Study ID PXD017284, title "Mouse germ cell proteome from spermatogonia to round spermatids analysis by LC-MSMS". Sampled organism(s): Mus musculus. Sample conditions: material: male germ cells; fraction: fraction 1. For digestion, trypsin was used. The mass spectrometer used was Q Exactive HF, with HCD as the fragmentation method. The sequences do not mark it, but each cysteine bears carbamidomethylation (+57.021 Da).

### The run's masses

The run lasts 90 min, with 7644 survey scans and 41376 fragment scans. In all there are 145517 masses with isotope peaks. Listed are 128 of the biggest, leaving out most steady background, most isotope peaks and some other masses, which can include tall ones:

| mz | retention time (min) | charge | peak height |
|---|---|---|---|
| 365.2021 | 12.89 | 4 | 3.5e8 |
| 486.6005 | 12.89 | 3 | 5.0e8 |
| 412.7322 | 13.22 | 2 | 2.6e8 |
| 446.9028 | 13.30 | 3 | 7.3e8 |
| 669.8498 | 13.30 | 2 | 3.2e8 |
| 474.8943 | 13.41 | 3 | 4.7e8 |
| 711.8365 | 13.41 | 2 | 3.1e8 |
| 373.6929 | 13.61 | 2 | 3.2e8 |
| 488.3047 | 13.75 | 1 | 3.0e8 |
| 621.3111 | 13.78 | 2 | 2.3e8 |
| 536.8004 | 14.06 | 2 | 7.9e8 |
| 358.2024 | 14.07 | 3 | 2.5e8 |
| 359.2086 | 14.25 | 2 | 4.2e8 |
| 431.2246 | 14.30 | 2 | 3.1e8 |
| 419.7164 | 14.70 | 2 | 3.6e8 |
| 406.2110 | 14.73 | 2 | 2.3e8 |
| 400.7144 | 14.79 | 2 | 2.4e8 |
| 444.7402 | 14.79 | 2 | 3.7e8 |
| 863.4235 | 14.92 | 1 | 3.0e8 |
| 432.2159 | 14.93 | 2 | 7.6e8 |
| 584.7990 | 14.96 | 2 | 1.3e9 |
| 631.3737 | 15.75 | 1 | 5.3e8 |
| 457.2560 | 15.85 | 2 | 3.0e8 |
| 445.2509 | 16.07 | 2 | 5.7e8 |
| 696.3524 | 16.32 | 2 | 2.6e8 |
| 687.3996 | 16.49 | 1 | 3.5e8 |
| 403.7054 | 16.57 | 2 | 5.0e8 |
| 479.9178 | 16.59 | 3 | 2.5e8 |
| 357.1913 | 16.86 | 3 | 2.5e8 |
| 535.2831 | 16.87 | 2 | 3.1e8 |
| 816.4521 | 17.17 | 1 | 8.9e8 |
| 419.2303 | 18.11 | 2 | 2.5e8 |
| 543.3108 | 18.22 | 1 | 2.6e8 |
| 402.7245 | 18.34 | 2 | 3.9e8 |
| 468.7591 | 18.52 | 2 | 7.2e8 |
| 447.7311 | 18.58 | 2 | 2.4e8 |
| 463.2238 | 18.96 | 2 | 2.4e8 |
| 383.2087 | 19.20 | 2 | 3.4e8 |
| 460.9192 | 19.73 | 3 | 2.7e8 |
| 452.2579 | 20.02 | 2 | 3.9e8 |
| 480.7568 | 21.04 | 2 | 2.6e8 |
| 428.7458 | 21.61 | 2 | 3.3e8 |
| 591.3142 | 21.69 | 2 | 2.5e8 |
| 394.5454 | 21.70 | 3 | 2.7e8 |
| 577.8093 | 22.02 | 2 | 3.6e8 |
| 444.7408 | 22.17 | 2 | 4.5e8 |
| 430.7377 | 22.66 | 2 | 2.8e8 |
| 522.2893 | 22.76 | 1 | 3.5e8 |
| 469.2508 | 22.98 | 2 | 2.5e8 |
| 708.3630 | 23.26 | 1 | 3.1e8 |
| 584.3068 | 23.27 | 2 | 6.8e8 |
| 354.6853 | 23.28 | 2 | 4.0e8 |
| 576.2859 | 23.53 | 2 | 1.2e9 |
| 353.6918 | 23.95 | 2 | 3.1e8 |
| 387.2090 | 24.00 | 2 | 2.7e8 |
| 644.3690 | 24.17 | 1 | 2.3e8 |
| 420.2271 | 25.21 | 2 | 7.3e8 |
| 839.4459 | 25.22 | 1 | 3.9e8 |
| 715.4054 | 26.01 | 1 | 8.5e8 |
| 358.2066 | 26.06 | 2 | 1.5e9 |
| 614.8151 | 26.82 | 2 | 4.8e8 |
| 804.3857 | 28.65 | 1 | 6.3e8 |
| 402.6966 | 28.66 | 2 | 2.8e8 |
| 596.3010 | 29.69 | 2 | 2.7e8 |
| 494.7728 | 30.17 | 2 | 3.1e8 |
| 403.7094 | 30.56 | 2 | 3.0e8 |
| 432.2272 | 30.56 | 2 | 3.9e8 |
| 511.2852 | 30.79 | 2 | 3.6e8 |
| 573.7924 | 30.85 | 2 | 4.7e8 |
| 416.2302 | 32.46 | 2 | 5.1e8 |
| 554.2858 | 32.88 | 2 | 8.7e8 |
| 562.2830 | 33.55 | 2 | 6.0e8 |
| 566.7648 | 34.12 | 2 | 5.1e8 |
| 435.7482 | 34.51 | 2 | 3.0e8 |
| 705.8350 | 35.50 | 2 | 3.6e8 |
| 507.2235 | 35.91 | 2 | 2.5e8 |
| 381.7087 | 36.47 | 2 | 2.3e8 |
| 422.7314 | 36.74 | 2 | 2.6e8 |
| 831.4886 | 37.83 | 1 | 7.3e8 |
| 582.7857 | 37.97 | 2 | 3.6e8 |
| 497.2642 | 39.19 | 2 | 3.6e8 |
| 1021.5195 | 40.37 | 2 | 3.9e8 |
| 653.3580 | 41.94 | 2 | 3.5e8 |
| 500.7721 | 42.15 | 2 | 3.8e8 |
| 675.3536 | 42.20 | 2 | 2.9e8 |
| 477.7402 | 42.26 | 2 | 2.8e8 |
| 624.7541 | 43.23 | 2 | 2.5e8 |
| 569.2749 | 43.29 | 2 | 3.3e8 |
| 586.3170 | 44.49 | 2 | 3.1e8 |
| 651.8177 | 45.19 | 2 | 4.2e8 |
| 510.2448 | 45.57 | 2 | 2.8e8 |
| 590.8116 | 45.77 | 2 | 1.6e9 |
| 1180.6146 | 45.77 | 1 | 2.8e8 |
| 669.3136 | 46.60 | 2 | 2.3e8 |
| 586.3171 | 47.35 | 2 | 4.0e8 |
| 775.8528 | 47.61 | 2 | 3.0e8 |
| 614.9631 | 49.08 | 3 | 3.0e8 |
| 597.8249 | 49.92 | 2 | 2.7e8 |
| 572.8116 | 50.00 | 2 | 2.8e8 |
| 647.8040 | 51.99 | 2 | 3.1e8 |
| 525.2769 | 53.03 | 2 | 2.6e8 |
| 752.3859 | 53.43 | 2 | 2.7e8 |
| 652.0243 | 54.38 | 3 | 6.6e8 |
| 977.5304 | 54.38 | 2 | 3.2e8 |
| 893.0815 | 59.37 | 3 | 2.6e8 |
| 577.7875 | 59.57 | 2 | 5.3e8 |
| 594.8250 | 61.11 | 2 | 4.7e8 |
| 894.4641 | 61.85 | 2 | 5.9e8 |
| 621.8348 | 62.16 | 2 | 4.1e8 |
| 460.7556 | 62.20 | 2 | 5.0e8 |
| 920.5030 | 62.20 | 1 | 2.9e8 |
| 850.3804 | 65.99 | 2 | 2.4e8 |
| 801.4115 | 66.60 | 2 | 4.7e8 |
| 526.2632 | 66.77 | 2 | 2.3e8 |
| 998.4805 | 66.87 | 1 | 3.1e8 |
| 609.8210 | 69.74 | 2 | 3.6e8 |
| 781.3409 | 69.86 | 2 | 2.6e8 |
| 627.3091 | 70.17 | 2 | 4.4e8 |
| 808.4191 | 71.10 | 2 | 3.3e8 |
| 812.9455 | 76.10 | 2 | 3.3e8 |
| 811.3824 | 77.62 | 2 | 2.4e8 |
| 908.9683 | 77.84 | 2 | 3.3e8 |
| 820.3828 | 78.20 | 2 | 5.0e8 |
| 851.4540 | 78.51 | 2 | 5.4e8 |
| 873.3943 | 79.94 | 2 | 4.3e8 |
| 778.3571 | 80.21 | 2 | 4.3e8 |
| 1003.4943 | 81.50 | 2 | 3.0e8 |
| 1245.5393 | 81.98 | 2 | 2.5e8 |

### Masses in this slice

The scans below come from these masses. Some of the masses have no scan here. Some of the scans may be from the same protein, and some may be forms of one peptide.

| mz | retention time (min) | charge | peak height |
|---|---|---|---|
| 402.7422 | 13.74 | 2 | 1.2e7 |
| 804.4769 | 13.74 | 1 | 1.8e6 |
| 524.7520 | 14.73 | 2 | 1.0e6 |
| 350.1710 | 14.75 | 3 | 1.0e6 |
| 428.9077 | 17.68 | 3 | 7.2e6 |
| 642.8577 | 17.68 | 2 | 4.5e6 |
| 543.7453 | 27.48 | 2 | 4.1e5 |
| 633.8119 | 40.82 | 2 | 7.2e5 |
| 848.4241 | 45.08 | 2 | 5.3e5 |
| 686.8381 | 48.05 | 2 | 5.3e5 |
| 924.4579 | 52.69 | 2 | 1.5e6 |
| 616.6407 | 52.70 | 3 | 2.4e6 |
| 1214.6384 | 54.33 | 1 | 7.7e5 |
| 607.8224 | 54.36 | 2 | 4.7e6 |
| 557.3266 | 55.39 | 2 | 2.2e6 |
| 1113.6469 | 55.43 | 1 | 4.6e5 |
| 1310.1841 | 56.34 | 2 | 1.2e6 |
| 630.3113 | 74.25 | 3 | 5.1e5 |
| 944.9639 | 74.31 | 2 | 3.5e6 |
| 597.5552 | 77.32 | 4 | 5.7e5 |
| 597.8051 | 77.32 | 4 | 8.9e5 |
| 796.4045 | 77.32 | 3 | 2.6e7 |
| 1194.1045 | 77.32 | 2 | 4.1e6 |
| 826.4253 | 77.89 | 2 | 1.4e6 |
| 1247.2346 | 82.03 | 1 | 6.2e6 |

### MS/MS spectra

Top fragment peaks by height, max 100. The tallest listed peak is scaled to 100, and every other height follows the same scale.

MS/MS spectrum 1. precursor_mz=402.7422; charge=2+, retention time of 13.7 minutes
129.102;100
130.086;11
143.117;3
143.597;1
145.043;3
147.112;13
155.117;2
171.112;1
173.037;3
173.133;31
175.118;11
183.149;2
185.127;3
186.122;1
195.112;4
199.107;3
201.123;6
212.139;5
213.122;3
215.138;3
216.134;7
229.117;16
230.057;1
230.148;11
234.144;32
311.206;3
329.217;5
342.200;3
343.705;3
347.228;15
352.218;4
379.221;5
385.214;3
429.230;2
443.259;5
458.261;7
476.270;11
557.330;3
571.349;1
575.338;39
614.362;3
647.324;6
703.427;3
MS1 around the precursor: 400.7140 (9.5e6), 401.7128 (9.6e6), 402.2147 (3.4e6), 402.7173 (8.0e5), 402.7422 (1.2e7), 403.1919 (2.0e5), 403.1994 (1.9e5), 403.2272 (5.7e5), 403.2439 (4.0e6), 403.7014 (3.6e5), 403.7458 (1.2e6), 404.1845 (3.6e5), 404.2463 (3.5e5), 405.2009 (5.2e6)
Peak labels: {"129.102": "y1-H2O", "575.338": "y5", "234.144": "y2", "229.117": "int. VE", "347.228": "y3", "147.112": "y1", "476.270": "y4", "230.148": "b2", "130.086": "y1-NH3", "216.134": "y2-H2O", "458.261": "b4", "201.123": "int. IS", "212.139": "b2-H2O", "329.217": "b3", "352.218": "y6++", "342.200": "int. VEI", "557.330": "y5-H2O", "343.705": "y6-NH3++", "703.427": "y6", "213.122": "b2-NH3", "311.206": "b3-H2O", "429.230": "int. VEIS", "571.349": "b5"}
Interpretation: TKVEISK
Probability: 99%
From: Bifunctional glutamate/proline--tRNA ligase (Eprs1, Q8CGC7)

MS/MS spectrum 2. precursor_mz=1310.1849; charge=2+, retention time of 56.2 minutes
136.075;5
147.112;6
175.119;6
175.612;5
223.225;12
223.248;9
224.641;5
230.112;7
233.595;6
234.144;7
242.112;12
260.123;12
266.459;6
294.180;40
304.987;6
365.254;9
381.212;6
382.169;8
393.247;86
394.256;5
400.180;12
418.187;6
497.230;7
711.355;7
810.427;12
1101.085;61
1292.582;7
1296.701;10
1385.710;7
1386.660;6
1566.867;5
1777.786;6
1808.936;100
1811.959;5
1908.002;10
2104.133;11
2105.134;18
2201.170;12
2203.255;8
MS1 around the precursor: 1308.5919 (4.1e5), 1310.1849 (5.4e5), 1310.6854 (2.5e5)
Peak labels: nothing assigned
Interpretation: unassigned
A peptide near this m/z would explain some peaks: TSAASPPVVPSAEQPRPIVEEELSK, 2+, precursor 1309.68. Ions: y1 147.112, y2 234.144, b3 260.123, y16 1808.936, y17 1908.002, y19 2104.133, y20 2201.170

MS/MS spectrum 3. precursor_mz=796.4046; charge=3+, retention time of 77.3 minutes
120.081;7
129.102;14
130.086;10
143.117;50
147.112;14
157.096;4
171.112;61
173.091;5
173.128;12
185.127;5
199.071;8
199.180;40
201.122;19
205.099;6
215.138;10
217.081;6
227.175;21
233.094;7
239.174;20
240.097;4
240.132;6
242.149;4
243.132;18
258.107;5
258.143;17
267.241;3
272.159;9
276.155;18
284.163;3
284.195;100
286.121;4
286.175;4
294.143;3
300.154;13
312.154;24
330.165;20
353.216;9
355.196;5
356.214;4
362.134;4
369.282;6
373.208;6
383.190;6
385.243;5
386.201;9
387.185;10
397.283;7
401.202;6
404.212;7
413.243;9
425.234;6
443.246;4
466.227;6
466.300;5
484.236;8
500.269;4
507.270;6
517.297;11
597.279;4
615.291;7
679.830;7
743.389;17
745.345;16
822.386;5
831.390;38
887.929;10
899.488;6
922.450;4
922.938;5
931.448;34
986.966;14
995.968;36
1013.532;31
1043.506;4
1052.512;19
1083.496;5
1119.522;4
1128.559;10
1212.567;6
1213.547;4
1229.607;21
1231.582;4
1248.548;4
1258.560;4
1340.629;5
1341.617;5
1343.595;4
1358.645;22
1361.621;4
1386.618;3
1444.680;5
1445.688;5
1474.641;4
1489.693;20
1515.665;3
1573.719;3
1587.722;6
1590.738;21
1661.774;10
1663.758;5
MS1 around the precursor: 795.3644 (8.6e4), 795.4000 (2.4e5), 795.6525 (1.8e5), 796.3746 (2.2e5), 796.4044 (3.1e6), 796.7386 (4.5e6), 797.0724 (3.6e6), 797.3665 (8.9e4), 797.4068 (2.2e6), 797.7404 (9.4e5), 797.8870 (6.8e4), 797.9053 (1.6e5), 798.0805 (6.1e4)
Peak labels: {"284.195": "b3", "171.112": "b2", "143.117": "a2", "199.180": "int. LL-CO", "831.390": "y14++", "995.968": "y17++", "931.448": "y16++", "1013.532": "y8", "312.154": "int. IES-H2O", "1358.645": "y11", "227.175": "int. LL", "1229.607": "y10", "1590.738": "y13", "1489.693": "y12", "330.165": "int. IES", "1052.512": "y18++", "201.122": "int. SL", "276.155": "y2", "243.132": "int. IE", "258.143": "y2-H2O", "743.389": "y6", "745.345": "y12++", "986.966": "y17-H2O++", "129.102": "y1-H2O", "147.112": "y1", "173.128": "int. SL-CO", "517.297": "y4", "215.138": "int. IE-CO", "1128.559": "y9", "887.929": "y15++", "387.185": "y3-NH3", "1661.774": "y14", "130.086": "y1-NH3", "272.159": "int. SLA", "386.201": "y3-H2O", "199.071": "int. ES-H2O", "404.212": "y3", "679.830": "y11++", "233.094": "int. TM", "397.283": "b4", "217.081": "int. ES", "401.202": "int. ESLA", "507.270": "y8++", "373.208": "int. SLAT", "205.099": "int. TM-CO", "369.282": "a4", "899.488": "y7", "173.091": "int. AT", "822.386": "y14-H2O++", "1341.617": "y11-NH3", "258.107": "int. QE", "1340.629": "y11-H2O", "922.938": "y16-NH3++", "185.127": "int. LA", "356.214": "int. LIE", "242.149": "int. LQ", "500.269": "y4-NH3", "362.134": "int. TME", "443.246": "int. LIES", "240.097": "int. QE-H2O", "922.450": "y16-H2O++", "286.175": "int. LAT", "1043.506": "y18-H2O++", "1573.719": "y13-NH3"}
Interpretation: GLLIESLATMETDNRPELQEK
Probability: 99%
From: Proteasome adapter and scaffold protein ECM29 (Ecpas, Q6PDI5)

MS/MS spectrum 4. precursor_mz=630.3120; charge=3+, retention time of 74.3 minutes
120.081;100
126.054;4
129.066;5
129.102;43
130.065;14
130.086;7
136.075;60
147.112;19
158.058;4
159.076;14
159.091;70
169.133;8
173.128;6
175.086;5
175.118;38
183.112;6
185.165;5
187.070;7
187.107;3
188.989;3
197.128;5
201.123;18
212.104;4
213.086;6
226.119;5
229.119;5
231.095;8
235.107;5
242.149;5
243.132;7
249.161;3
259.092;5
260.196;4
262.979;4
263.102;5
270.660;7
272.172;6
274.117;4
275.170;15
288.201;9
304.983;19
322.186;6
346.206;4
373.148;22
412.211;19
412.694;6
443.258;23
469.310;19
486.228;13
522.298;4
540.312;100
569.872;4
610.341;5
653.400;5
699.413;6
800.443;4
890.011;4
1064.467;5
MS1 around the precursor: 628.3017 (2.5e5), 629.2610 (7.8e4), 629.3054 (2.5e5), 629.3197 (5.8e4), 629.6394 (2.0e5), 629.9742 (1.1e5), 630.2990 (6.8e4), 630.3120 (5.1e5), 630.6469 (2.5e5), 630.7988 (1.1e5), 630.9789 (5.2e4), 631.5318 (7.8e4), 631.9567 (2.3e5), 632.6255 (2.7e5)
Peak labels: {"540.312": "y6", "159.091": "immonium W", "136.075": "immonium Y", "129.102": "y1-H2O", "443.258": "y5", "373.148": "b3", "147.112": "y1", "201.123": "y2-NH3", "275.170": "y3", "159.076": "a2", "486.228": "b4", "231.095": "int. TE", "270.660": "y6++", "187.070": "b2", "130.086": "y1-NH3", "213.086": "int. TE-H2O", "226.119": "int. PAG", "259.092": "int. EE", "653.400": "y7", "129.066": "int. AG", "346.206": "y4"}
Interpretation: DAWLVTEEEYIPPAGAK
Probability: 99%
From: Proteasome adapter and scaffold protein ECM29 (Ecpas, Q6PDI5)

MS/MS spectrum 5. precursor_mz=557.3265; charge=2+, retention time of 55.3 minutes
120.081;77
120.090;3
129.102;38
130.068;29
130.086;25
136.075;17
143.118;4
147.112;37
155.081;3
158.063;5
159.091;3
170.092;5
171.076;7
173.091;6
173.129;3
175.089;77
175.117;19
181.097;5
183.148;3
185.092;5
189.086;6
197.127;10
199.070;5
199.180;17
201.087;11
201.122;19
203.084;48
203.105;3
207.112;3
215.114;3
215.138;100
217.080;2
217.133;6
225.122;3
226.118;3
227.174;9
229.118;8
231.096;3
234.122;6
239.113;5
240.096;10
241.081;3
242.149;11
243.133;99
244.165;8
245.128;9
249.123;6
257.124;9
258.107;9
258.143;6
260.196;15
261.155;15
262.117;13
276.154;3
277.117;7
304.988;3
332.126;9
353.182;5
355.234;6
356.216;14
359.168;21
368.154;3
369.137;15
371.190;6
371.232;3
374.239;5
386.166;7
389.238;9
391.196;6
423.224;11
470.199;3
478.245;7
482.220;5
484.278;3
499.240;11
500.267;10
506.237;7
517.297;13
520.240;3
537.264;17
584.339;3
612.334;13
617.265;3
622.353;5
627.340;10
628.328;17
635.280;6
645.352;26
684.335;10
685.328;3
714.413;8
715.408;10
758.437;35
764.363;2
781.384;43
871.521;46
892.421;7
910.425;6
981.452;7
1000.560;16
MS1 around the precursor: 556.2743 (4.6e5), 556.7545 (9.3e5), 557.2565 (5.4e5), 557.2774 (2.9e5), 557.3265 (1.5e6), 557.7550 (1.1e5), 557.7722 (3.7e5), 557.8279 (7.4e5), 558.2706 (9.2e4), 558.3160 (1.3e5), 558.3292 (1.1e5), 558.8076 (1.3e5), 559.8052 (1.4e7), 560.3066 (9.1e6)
Peak labels: {"215.138": "a2", "243.133": "b2", "871.521": "y7", "129.102": "y1-H2O", "147.112": "y1", "758.437": "y6", "645.352": "y5", "130.086": "y1-NH3", "628.328": "y5-NH3", "1000.560": "y8", "260.196": "y2", "356.216": "b3", "517.297": "y4", "500.267": "y4-NH3", "627.340": "y5-H2O", "389.238": "y3", "386.166": "int. QQE", "355.234": "int. LLQ", "371.190": "int. QEI", "353.182": "int. QEI-H2O", "368.154": "int. QQE-H2O", "225.122": "b2-H2O", "484.278": "int. ELLQ"}
Interpretation: LELLQQEIK
Probability: 99%
From: Protein MIS12 homolog (Mis12, Q9CY25)
Likely also present: MAEPFNFEK, 2+, precursor 556.75. Ions: b2 203.084, y2 276.154, b3 332.126, y3 423.224, y4 537.264, y5 684.335, y6 781.384, y7 910.425

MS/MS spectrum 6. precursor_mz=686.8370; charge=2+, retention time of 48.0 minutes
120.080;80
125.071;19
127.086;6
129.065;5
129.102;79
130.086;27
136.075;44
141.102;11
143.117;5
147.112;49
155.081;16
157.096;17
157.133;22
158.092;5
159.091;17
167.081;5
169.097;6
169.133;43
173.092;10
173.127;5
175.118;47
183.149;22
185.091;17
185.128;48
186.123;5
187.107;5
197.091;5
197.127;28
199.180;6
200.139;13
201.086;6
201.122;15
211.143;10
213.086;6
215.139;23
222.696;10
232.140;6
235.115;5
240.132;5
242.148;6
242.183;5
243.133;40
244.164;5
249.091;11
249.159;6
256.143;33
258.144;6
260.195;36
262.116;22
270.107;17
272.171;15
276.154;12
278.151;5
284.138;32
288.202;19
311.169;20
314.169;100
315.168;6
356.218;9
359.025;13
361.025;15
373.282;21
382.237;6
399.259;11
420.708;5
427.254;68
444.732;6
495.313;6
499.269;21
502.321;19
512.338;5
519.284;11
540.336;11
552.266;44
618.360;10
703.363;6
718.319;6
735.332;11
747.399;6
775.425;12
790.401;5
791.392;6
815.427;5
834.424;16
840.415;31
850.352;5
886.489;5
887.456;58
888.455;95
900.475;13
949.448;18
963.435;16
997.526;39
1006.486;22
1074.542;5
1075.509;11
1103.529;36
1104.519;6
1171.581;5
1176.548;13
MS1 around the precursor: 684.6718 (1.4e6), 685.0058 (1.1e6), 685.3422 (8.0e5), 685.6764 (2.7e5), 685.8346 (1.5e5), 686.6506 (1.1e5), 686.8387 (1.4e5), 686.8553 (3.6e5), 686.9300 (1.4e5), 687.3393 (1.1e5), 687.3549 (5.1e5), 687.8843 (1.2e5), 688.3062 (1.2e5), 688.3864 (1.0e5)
Peak labels: {"129.102": "y1-H2O", "147.112": "y1", "169.133": "a2", "197.127": "b2", "130.086": "y1-NH3", "311.169": "b3", "949.448": "b9-NH3", "963.435": "y8", "1176.548": "y10", "735.332": "y6", "850.352": "y7", "278.151": "y2"}
Interpretation: PVNVLDAQEEMK
Probability: 85%
From: Bifunctional glutamate/proline--tRNA ligase (Eprs1, Q8CGC7)

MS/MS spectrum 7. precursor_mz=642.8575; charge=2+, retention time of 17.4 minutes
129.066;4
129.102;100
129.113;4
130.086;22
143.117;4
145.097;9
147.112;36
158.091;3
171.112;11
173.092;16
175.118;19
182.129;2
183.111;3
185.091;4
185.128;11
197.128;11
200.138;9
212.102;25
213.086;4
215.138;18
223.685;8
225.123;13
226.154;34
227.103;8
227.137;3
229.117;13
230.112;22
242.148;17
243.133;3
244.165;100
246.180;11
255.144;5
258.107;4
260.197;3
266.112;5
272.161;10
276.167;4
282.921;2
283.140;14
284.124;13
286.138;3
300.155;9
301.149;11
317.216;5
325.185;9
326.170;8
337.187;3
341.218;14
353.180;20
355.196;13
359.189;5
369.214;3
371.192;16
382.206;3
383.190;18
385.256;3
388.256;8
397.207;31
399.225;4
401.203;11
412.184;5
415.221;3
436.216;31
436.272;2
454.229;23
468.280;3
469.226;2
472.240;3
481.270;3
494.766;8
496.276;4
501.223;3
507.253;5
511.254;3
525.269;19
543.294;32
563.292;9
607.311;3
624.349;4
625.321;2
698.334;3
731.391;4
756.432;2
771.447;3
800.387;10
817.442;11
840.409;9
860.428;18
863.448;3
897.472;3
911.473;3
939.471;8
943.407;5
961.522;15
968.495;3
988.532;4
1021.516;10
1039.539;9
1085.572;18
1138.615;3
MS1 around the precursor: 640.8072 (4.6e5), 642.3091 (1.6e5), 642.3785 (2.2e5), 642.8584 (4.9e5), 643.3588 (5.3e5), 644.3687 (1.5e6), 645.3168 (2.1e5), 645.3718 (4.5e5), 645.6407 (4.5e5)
Peak labels: {"129.102": "y1-H2O", "147.112": "y1", "543.294": "y10++", "130.086": "y1-NH3", "860.428": "y8", "1085.572": "y10", "246.180": "y2", "1021.516": "b10-H2O", "200.138": "b2", "1039.539": "b10", "388.256": "y4", "494.766": "y9++", "317.216": "y3", "988.532": "y9", "731.391": "y7", "183.111": "b2-NH3", "1138.615": "b11", "897.472": "b8", "968.495": "b9", "182.129": "b2-H2O"}
Interpretation: KAPKEDIDAAVK
Probability: 99%
From: Bifunctional glutamate/proline--tRNA ligase (Eprs1, Q8CGC7)

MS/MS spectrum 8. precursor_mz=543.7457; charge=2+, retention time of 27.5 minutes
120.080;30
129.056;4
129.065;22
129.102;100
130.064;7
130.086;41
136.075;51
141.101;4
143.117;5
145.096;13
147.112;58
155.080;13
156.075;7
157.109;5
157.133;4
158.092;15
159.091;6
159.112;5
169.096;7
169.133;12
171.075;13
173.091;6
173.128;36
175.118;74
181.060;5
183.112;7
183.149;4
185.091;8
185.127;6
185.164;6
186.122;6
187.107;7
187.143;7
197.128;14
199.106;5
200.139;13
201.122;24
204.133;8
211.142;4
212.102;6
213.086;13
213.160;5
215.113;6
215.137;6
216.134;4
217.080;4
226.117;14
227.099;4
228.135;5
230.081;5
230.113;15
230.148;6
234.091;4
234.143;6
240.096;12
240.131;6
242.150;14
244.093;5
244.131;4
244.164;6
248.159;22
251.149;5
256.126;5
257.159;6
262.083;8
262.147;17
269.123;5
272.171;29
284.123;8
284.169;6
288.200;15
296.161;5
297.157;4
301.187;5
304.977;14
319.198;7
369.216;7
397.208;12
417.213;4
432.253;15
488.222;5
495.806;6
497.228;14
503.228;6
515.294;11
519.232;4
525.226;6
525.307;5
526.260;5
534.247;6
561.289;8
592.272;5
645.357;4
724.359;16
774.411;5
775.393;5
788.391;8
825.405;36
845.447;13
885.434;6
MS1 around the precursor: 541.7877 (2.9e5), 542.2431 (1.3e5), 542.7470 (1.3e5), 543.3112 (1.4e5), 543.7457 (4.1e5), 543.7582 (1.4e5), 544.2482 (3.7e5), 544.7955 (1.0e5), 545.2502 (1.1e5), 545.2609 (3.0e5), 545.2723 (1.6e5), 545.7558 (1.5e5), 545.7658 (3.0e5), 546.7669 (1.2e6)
Peak labels: {"175.118": "y1", "136.075": "immonium Y", "825.405": "y7", "724.359": "y6", "432.253": "y4", "158.092": "y1-NH3", "561.289": "y5", "262.083": "b2", "215.113": "y2-NH3", "157.109": "y1-H2O", "234.091": "a2"}
Interpretation: TCTYESLGR
Probability: 98%
From: Protein hinderin (Kiaa1328, Q6NZK5)

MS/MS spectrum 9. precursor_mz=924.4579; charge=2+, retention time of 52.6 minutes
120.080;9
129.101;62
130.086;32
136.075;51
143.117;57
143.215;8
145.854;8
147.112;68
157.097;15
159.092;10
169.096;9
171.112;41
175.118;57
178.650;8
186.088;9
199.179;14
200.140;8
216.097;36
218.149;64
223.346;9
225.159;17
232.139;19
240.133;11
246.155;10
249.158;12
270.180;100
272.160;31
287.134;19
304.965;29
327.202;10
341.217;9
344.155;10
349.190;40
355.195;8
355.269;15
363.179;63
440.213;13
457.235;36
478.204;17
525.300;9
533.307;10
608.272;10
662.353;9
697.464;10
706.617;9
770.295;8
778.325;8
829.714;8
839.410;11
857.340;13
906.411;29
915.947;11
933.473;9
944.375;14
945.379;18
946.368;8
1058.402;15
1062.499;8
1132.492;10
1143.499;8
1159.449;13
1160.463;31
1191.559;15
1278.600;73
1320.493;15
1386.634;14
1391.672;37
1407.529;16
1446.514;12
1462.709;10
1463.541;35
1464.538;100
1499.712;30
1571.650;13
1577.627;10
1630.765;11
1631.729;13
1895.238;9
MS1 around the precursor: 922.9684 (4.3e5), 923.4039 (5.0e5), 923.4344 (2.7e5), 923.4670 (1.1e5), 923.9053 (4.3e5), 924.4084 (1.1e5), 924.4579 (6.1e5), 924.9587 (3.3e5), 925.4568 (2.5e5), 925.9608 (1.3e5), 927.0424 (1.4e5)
Peak labels: {"1278.600": "y11", "147.112": "y1", "218.149": "y2", "129.101": "y1-H2O", "143.117": "a2", "171.112": "b2", "349.190": "y3", "1391.672": "y12", "457.235": "b5", "130.086": "y1-NH3", "272.160": "b3", "1499.712": "b14", "287.134": "int. TNA", "1191.559": "y10", "1386.634": "b13", "440.213": "b5-NH3", "1630.765": "b15", "915.947": "precursor-NH3++", "839.410": "y15++", "1462.709": "y13", "533.307": "y5", "662.353": "y6", "933.473": "y8", "1062.499": "y9", "200.140": "y2-H2O"}
Interpretation: GITNALSEEDREALMAK
Probability: 99%
From: Bifunctional glutamate/proline--tRNA ligase (Eprs1, Q8CGC7)

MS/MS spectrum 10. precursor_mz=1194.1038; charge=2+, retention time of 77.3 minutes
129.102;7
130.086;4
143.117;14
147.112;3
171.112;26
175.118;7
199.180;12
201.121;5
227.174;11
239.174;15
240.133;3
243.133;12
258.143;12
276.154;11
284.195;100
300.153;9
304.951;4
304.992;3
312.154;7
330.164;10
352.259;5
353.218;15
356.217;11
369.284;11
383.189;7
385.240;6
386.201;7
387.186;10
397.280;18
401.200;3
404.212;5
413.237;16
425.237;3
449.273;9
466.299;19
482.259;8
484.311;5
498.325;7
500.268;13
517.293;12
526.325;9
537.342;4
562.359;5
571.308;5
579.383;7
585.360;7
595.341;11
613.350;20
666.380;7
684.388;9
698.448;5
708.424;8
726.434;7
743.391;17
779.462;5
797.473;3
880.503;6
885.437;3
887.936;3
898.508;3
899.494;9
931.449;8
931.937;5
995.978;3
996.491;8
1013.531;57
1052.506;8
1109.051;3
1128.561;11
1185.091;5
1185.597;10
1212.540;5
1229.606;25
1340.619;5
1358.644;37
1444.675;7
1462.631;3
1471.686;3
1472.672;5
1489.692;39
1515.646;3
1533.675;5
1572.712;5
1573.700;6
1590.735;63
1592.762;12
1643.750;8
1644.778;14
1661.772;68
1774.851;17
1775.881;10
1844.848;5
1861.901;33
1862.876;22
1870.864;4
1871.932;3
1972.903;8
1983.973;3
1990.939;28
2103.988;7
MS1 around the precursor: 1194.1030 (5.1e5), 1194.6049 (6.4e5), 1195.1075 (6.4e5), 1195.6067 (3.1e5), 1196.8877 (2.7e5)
Same neutral mass as scan 3, at another charge and at about the same time. Shared peaks include that scan's y11, y12, y13, y14, y15++, y16++, y17++ and y18++.
Peak labels: {"284.195": "b3", "1661.772": "y14", "1590.735": "y13", "1013.531": "y8", "1489.692": "y12", "1358.644": "y11", "1861.901": "y16", "1990.939": "y17", "171.112": "b2", "1229.606": "y10", "613.350": "b6", "397.280": "b4", "743.391": "y6", "1774.851": "y15", "143.117": "a2", "500.268": "y4-NH3", "243.133": "int. IE", "517.293": "y4", "199.180": "int. LL-CO", "258.143": "y2-H2O", "1128.561": "y9", "595.341": "b6-H2O", "369.284": "a4", "227.174": "int. LL", "276.154": "y2", "356.217": "int. LIE", "1185.597": "precursor-NH3++", "330.164": "int. IES", "387.186": "y3-NH3", "899.494": "y7", "526.325": "b5", "1972.903": "y17-H2O", "931.449": "y16++", "1643.750": "y14-H2O", "1052.506": "y18++", "708.424": "b7-H2O", "996.491": "y8-NH3", "585.360": "a6", "386.201": "y3-H2O", "498.325": "a5", "129.102": "y1-H2O", "2103.988": "y18", "726.434": "b7", "312.154": "int. IES-H2O", "880.503": "b9-H2O", "1573.700": "y13-NH3", "404.212": "y3", "1185.091": "precursor-H2O++", "1472.672": "y12-NH3", "1572.712": "y13-H2O", "1340.619": "y11-H2O", "1844.848": "y16-NH3", "779.462": "b8-H2O", "201.121": "int. SL", "130.086": "y1-NH3", "147.112": "y1", "995.978": "y17++", "898.508": "b9", "1109.051": "y19++", "797.473": "b8", "1471.686": "b14-NH3", "1983.973": "b18", "887.936": "y15++", "401.200": "int. ESLA"}
Interpretation: GLLIESLATMETDNRPELQEK
Probability: 99%
From: Proteasome adapter and scaffold protein ECM29 (Ecpas, Q6PDI5)

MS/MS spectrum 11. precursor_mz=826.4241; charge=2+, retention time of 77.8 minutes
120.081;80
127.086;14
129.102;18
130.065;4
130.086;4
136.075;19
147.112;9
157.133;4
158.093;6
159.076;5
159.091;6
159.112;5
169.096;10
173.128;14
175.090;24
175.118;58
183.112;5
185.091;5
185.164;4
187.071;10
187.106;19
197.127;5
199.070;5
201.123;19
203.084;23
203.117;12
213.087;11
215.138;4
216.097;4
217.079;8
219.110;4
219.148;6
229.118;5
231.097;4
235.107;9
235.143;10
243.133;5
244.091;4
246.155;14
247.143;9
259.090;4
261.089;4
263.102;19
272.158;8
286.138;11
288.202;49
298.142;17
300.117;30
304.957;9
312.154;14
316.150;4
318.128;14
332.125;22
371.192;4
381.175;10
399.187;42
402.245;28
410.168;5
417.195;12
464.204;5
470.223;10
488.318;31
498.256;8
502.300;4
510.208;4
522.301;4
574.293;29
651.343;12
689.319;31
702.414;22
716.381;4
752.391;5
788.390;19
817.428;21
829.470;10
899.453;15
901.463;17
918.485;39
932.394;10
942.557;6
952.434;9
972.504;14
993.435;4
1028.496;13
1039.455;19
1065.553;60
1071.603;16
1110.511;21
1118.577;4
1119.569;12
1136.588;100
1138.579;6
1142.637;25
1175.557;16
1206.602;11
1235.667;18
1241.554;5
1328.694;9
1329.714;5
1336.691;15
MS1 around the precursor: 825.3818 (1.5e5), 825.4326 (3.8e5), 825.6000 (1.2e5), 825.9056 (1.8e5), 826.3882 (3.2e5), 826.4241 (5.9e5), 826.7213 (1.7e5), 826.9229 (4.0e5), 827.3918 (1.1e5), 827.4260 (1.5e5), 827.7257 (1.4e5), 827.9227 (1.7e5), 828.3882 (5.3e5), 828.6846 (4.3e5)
Peak labels: {"1136.588": "y10", "120.081": "immonium F", "1065.553": "y9", "175.118": "y1", "288.202": "y2", "399.187": "b4-H2O", "918.485": "y8", "488.318": "y4", "300.117": "int. SET-H2O", "702.414": "y6", "817.428": "y7", "201.123": "int. TV", "187.106": "b2", "1235.667": "y11", "901.463": "y8-NH3", "298.142": "b3-H2O", "1336.691": "y12", "318.128": "int. SET", "173.128": "int. TV-CO", "417.195": "b4", "1119.569": "y10-NH3", "213.087": "int. ET-H2O", "169.096": "b2-H2O", "498.256": "b5-H2O", "272.158": "int. TVA", "217.079": "int. SE", "158.093": "y1-NH3", "183.112": "int. TV-H2O", "159.112": "a2", "199.070": "int. SE-H2O", "316.150": "b3", "1118.577": "y10-H2O", "219.110": "int. AF", "231.097": "int. ET"}
Interpretation: VSETVAFTDVN(+0.98)SILR
Probability: 98%
From: Bifunctional glutamate/proline--tRNA ligase (Eprs1, Q8CGC7)

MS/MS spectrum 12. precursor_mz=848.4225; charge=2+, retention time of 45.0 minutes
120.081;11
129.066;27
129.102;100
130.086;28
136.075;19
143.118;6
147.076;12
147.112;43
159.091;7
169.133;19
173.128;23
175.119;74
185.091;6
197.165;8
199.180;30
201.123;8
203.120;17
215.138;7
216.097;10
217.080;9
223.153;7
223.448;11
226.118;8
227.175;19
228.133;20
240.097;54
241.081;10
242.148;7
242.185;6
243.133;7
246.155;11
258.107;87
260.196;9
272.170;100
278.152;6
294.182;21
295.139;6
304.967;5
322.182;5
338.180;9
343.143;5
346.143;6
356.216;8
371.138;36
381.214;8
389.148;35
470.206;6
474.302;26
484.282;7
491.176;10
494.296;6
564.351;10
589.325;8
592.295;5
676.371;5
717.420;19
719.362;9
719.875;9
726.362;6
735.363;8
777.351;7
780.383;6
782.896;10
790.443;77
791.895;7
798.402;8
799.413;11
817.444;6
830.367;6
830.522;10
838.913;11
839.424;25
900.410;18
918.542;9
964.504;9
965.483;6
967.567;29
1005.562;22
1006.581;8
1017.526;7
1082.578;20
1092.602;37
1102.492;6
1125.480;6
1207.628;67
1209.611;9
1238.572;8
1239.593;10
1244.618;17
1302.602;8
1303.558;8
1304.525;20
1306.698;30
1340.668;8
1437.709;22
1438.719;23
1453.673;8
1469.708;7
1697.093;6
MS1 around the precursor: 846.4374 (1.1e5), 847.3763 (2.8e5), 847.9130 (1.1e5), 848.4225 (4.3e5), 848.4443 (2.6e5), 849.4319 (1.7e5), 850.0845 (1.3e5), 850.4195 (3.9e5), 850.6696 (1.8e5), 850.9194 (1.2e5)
Peak labels: {"258.107": "b2", "790.443": "y6", "175.119": "y1", "1207.628": "y10", "240.097": "b2-H2O", "1092.602": "y9", "371.138": "b3-H2O", "389.148": "b3", "1306.698": "y11", "1005.562": "y8", "136.075": "immonium Y", "838.913": "precursor-H2O++", "564.351": "y4", "241.081": "b2-NH3", "338.180": "y2", "918.542": "y7", "356.216": "int. ELL", "470.206": "b4-H2O", "346.143": "int. MVD", "676.371": "y5-NH3"}
Interpretation: EQMVDSSKPELLYR picked at isotope +1
Probability: 99%
From: Alpha-1,3-mannosyl-glycoprotein 2-beta-N-acetylglucosaminyltransferase (Mgat1, P27808)

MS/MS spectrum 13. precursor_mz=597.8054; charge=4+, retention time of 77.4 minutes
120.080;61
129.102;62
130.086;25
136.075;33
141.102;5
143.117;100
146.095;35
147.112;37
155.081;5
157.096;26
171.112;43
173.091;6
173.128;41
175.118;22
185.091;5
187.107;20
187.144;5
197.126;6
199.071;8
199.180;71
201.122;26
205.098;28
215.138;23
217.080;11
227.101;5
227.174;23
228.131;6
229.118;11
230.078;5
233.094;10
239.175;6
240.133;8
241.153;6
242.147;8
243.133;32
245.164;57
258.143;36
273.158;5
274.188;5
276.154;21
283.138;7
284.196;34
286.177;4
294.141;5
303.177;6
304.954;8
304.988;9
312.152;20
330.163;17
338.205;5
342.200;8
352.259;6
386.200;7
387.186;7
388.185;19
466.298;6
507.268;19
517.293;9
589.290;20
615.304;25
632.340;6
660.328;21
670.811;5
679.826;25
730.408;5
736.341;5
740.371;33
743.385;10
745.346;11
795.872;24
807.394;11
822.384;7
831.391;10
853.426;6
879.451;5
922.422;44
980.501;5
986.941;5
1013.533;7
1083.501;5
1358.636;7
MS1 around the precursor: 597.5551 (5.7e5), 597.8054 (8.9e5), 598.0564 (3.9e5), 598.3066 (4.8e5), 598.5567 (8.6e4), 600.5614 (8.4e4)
Peak labels: {"143.117": "a2", "129.102": "y1-H2O", "171.112": "b2", "147.112": "y1", "258.143": "y2-H2O", "284.196": "b3", "615.304": "y10++", "679.826": "y11++", "130.086": "y1-NH3", "795.872": "y13++", "276.154": "y2", "312.152": "int. IES-H2O", "507.268": "y8++", "330.163": "int. IES", "745.346": "y12++", "743.385": "y6", "831.391": "y14++", "517.293": "y4", "386.200": "y3-H2O", "387.186": "y3-NH3", "1013.533": "y8", "1358.636": "y11", "822.384": "y14-H2O++", "736.341": "y12-H2O++", "670.811": "y11-H2O++"}
Interpretation: GLLIESLATMETDNRPELQEK picked at isotope +1
Probability: 99%
From: Proteasome adapter and scaffold protein ECM29 (Ecpas, Q6PDI5)

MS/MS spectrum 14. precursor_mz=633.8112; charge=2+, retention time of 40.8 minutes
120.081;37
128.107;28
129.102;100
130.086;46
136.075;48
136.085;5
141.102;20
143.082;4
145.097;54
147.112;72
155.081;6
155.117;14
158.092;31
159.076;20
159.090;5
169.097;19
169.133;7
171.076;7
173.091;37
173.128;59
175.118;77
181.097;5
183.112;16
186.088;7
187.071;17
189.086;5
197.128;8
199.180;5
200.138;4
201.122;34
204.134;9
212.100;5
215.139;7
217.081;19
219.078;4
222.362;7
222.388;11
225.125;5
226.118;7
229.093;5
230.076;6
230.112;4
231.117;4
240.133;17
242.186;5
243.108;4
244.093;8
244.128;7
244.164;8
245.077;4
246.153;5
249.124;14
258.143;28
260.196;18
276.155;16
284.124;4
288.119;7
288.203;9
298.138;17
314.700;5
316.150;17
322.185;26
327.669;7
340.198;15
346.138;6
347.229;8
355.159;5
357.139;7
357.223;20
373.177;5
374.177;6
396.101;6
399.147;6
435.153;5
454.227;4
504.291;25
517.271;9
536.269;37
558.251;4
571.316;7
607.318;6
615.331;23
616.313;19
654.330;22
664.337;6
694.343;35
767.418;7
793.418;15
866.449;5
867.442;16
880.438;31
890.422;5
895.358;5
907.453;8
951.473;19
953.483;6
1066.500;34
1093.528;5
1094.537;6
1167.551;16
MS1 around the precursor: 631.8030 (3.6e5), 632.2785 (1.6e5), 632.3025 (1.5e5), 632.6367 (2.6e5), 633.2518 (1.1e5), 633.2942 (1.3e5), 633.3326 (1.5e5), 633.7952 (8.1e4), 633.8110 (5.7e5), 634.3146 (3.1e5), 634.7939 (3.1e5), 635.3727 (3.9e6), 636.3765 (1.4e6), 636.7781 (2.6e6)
Peak labels: {"129.102": "y1-H2O", "147.112": "y1", "173.128": "a2", "130.086": "y1-NH3", "694.343": "y6", "1066.500": "y10", "201.122": "b2", "880.438": "y8", "258.143": "int. ASV", "951.473": "y9", "260.196": "y2", "316.150": "b3", "298.138": "b3-H2O", "240.133": "int. ASV-H2O", "1167.551": "y11", "183.112": "b2-H2O", "793.418": "y7", "347.229": "y3", "288.119": "int. TDA", "607.318": "y5", "435.153": "int. SMES", "242.186": "y2-H2O"}
Interpretation: VTDASVSMESLK
Probability: 99%
From: Protein hinderin (Kiaa1328, Q6NZK5)
Likely also present: DAEDALHNLDR, 2+, precursor 634.79. Ions: y1 175.118, b2 187.071, y4 517.271, y5 654.330, y6 767.418, y8 953.483

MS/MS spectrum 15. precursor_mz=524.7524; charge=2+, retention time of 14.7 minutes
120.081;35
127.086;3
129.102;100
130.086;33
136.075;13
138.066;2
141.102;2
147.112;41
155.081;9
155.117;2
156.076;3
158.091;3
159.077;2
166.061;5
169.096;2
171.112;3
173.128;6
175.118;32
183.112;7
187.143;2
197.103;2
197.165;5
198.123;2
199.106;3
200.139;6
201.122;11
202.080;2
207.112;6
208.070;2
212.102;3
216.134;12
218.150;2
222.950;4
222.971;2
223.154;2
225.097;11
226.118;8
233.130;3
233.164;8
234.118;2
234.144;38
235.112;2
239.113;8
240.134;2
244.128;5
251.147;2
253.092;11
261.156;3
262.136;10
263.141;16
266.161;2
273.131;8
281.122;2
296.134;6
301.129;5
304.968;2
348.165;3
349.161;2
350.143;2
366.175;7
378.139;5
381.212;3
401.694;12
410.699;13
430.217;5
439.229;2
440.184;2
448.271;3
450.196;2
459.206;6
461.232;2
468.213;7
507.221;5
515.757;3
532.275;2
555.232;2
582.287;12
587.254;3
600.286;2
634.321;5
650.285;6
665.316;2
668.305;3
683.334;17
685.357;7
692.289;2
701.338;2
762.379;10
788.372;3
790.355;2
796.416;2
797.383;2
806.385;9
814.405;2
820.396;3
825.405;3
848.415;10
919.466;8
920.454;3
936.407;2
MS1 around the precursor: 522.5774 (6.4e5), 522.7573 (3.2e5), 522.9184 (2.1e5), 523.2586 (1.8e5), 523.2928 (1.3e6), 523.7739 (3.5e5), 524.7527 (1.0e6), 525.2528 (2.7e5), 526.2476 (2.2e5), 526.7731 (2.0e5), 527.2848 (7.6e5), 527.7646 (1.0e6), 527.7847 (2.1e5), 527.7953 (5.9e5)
Peak labels: {"129.102": "y1-H2O", "147.112": "y1", "234.144": "y2", "120.081": "immonium F", "130.086": "y1-NH3", "683.334": "y6", "410.699": "y7++", "216.134": "y2-H2O", "401.694": "y7-H2O++", "582.287": "y5", "201.122": "a2", "468.213": "y8++", "366.175": "b3", "459.206": "y8-H2O++", "650.285": "b6-H2O", "381.212": "y3", "348.165": "b3-H2O", "820.396": "y7", "668.305": "b6", "450.196": "int. TSNF", "665.316": "y6-H2O", "234.118": "b4++", "440.184": "int. HTSN"}
Interpretation: LDHTSNFSK
Probability: 99%
From: Protein phosphatase Slingshot homolog 1 (Ssh1, Q76I79)

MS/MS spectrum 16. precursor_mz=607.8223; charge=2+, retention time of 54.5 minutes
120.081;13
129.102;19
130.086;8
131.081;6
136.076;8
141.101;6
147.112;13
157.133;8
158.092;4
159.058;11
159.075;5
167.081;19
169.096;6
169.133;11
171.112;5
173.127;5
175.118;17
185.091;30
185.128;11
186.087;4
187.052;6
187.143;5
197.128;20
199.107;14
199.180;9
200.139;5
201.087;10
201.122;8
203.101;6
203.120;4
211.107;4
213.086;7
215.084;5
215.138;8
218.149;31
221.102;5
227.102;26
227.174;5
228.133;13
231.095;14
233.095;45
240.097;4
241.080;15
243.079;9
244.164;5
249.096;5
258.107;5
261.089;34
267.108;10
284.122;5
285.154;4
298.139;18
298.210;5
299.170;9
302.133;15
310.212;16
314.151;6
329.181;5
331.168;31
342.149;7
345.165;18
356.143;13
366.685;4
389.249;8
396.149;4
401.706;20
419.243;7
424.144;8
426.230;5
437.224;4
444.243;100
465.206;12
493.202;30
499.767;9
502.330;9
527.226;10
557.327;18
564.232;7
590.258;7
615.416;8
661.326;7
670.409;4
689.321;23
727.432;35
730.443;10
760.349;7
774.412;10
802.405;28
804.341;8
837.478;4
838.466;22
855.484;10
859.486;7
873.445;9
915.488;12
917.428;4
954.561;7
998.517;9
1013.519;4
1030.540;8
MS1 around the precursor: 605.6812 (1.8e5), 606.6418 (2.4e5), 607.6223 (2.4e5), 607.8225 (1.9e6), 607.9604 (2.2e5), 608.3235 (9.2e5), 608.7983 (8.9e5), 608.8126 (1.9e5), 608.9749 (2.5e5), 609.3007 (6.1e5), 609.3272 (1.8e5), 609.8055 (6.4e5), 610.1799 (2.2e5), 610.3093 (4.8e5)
Peak labels: {"444.243": "y4", "233.095": "a2", "727.432": "y7", "261.089": "b2", "218.149": "y2", "838.466": "y8-NH3", "129.102": "y1-H2O", "557.327": "y5", "298.139": "int. PEA", "147.112": "y1", "527.226": "b5-H2O", "855.484": "y8", "243.079": "b2-H2O", "299.170": "int. QGL", "201.122": "y2-NH3", "130.086": "y1-NH3", "342.149": "b3-H2O", "954.561": "y9", "419.243": "y8-H2O++", "426.230": "y4-H2O", "200.139": "y2-H2O", "329.181": "y3-H2O", "837.478": "y8-H2O", "670.409": "y6", "285.154": "int. VQG"}
Interpretation: EMVQGLLPEAK
Probability: 99%
From: Integrator complex subunit 11 (Ints11, Q9CWS4)

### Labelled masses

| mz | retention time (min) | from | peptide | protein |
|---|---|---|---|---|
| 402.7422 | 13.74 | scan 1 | TKVEISK | Eprs1 |
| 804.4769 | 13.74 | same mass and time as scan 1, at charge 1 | TKVEISK | Eprs1 |
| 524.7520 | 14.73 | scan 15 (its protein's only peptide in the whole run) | LDHTSNFSK | Ssh1 (rests on one peptide) |
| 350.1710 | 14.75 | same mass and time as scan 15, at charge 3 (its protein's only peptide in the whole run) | LDHTSNFSK | Ssh1 (rests on one peptide) |
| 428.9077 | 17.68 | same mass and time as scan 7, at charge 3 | KAPKEDIDAAVK | Eprs1 |
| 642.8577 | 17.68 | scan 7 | KAPKEDIDAAVK | Eprs1 |
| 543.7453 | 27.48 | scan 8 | TCTYESLGR | Kiaa1328 |
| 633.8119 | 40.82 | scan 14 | VTDASVSMESLK | Kiaa1328 |
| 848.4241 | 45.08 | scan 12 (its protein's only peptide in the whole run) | EQMVDSSKPELLYR picked at isotope +1 | Mgat1 (rests on one peptide) |
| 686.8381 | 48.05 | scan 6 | PVNVLDAQEEMK | Eprs1 |
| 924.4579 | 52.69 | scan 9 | GITNALSEEDREALMAK | Eprs1 |
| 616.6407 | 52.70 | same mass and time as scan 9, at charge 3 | GITNALSEEDREALMAK | Eprs1 |
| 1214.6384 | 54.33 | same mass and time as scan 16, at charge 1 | EMVQGLLPEAK | Ints11 |
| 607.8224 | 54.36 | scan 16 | EMVQGLLPEAK | Ints11 |
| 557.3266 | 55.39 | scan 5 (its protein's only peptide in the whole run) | LELLQQEIK | Mis12 (rests on one peptide) |
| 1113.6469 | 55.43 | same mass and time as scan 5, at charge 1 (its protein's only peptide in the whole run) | LELLQQEIK | Mis12 (rests on one peptide) |
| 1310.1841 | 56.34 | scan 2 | unlabelled | - |
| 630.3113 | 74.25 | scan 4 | DAWLVTEEEYIPPAGAK | Ecpas |
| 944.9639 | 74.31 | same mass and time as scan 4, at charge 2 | DAWLVTEEEYIPPAGAK | Ecpas |
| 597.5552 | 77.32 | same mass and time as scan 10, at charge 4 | GLLIESLATMETDNRPELQEK | Ecpas |
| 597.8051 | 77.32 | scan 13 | GLLIESLATMETDNRPELQEK picked at isotope +1 | Ecpas |
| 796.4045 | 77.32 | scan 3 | GLLIESLATMETDNRPELQEK | Ecpas |
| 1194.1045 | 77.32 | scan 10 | GLLIESLATMETDNRPELQEK | Ecpas |
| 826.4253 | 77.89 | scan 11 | VSETVAFTDVN(+0.98)SILR | Eprs1 |
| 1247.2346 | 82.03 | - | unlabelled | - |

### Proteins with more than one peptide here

- Scans 1, 6, 7, 9 and 11: 5 peptides of Bifunctional glutamate/proline--tRNA ligase (Eprs1, Q8CGC7). These scans cover residues 42-56, 517-528, 719-725, 771-782 and 1310-1326 of its 1512 residues.
- Scans 3, 4, 10 and 13: 2 peptides of Proteasome adapter and scaffold protein ECM29 (Ecpas, Q6PDI5). These scans cover residues 913-929 and 1808-1828 of its 1840 residues.
- Scans 8 and 14: 2 peptides of Protein hinderin (Kiaa1328, Q6NZK5). These scans cover residues 58-69 and 265-273 of its 612 residues.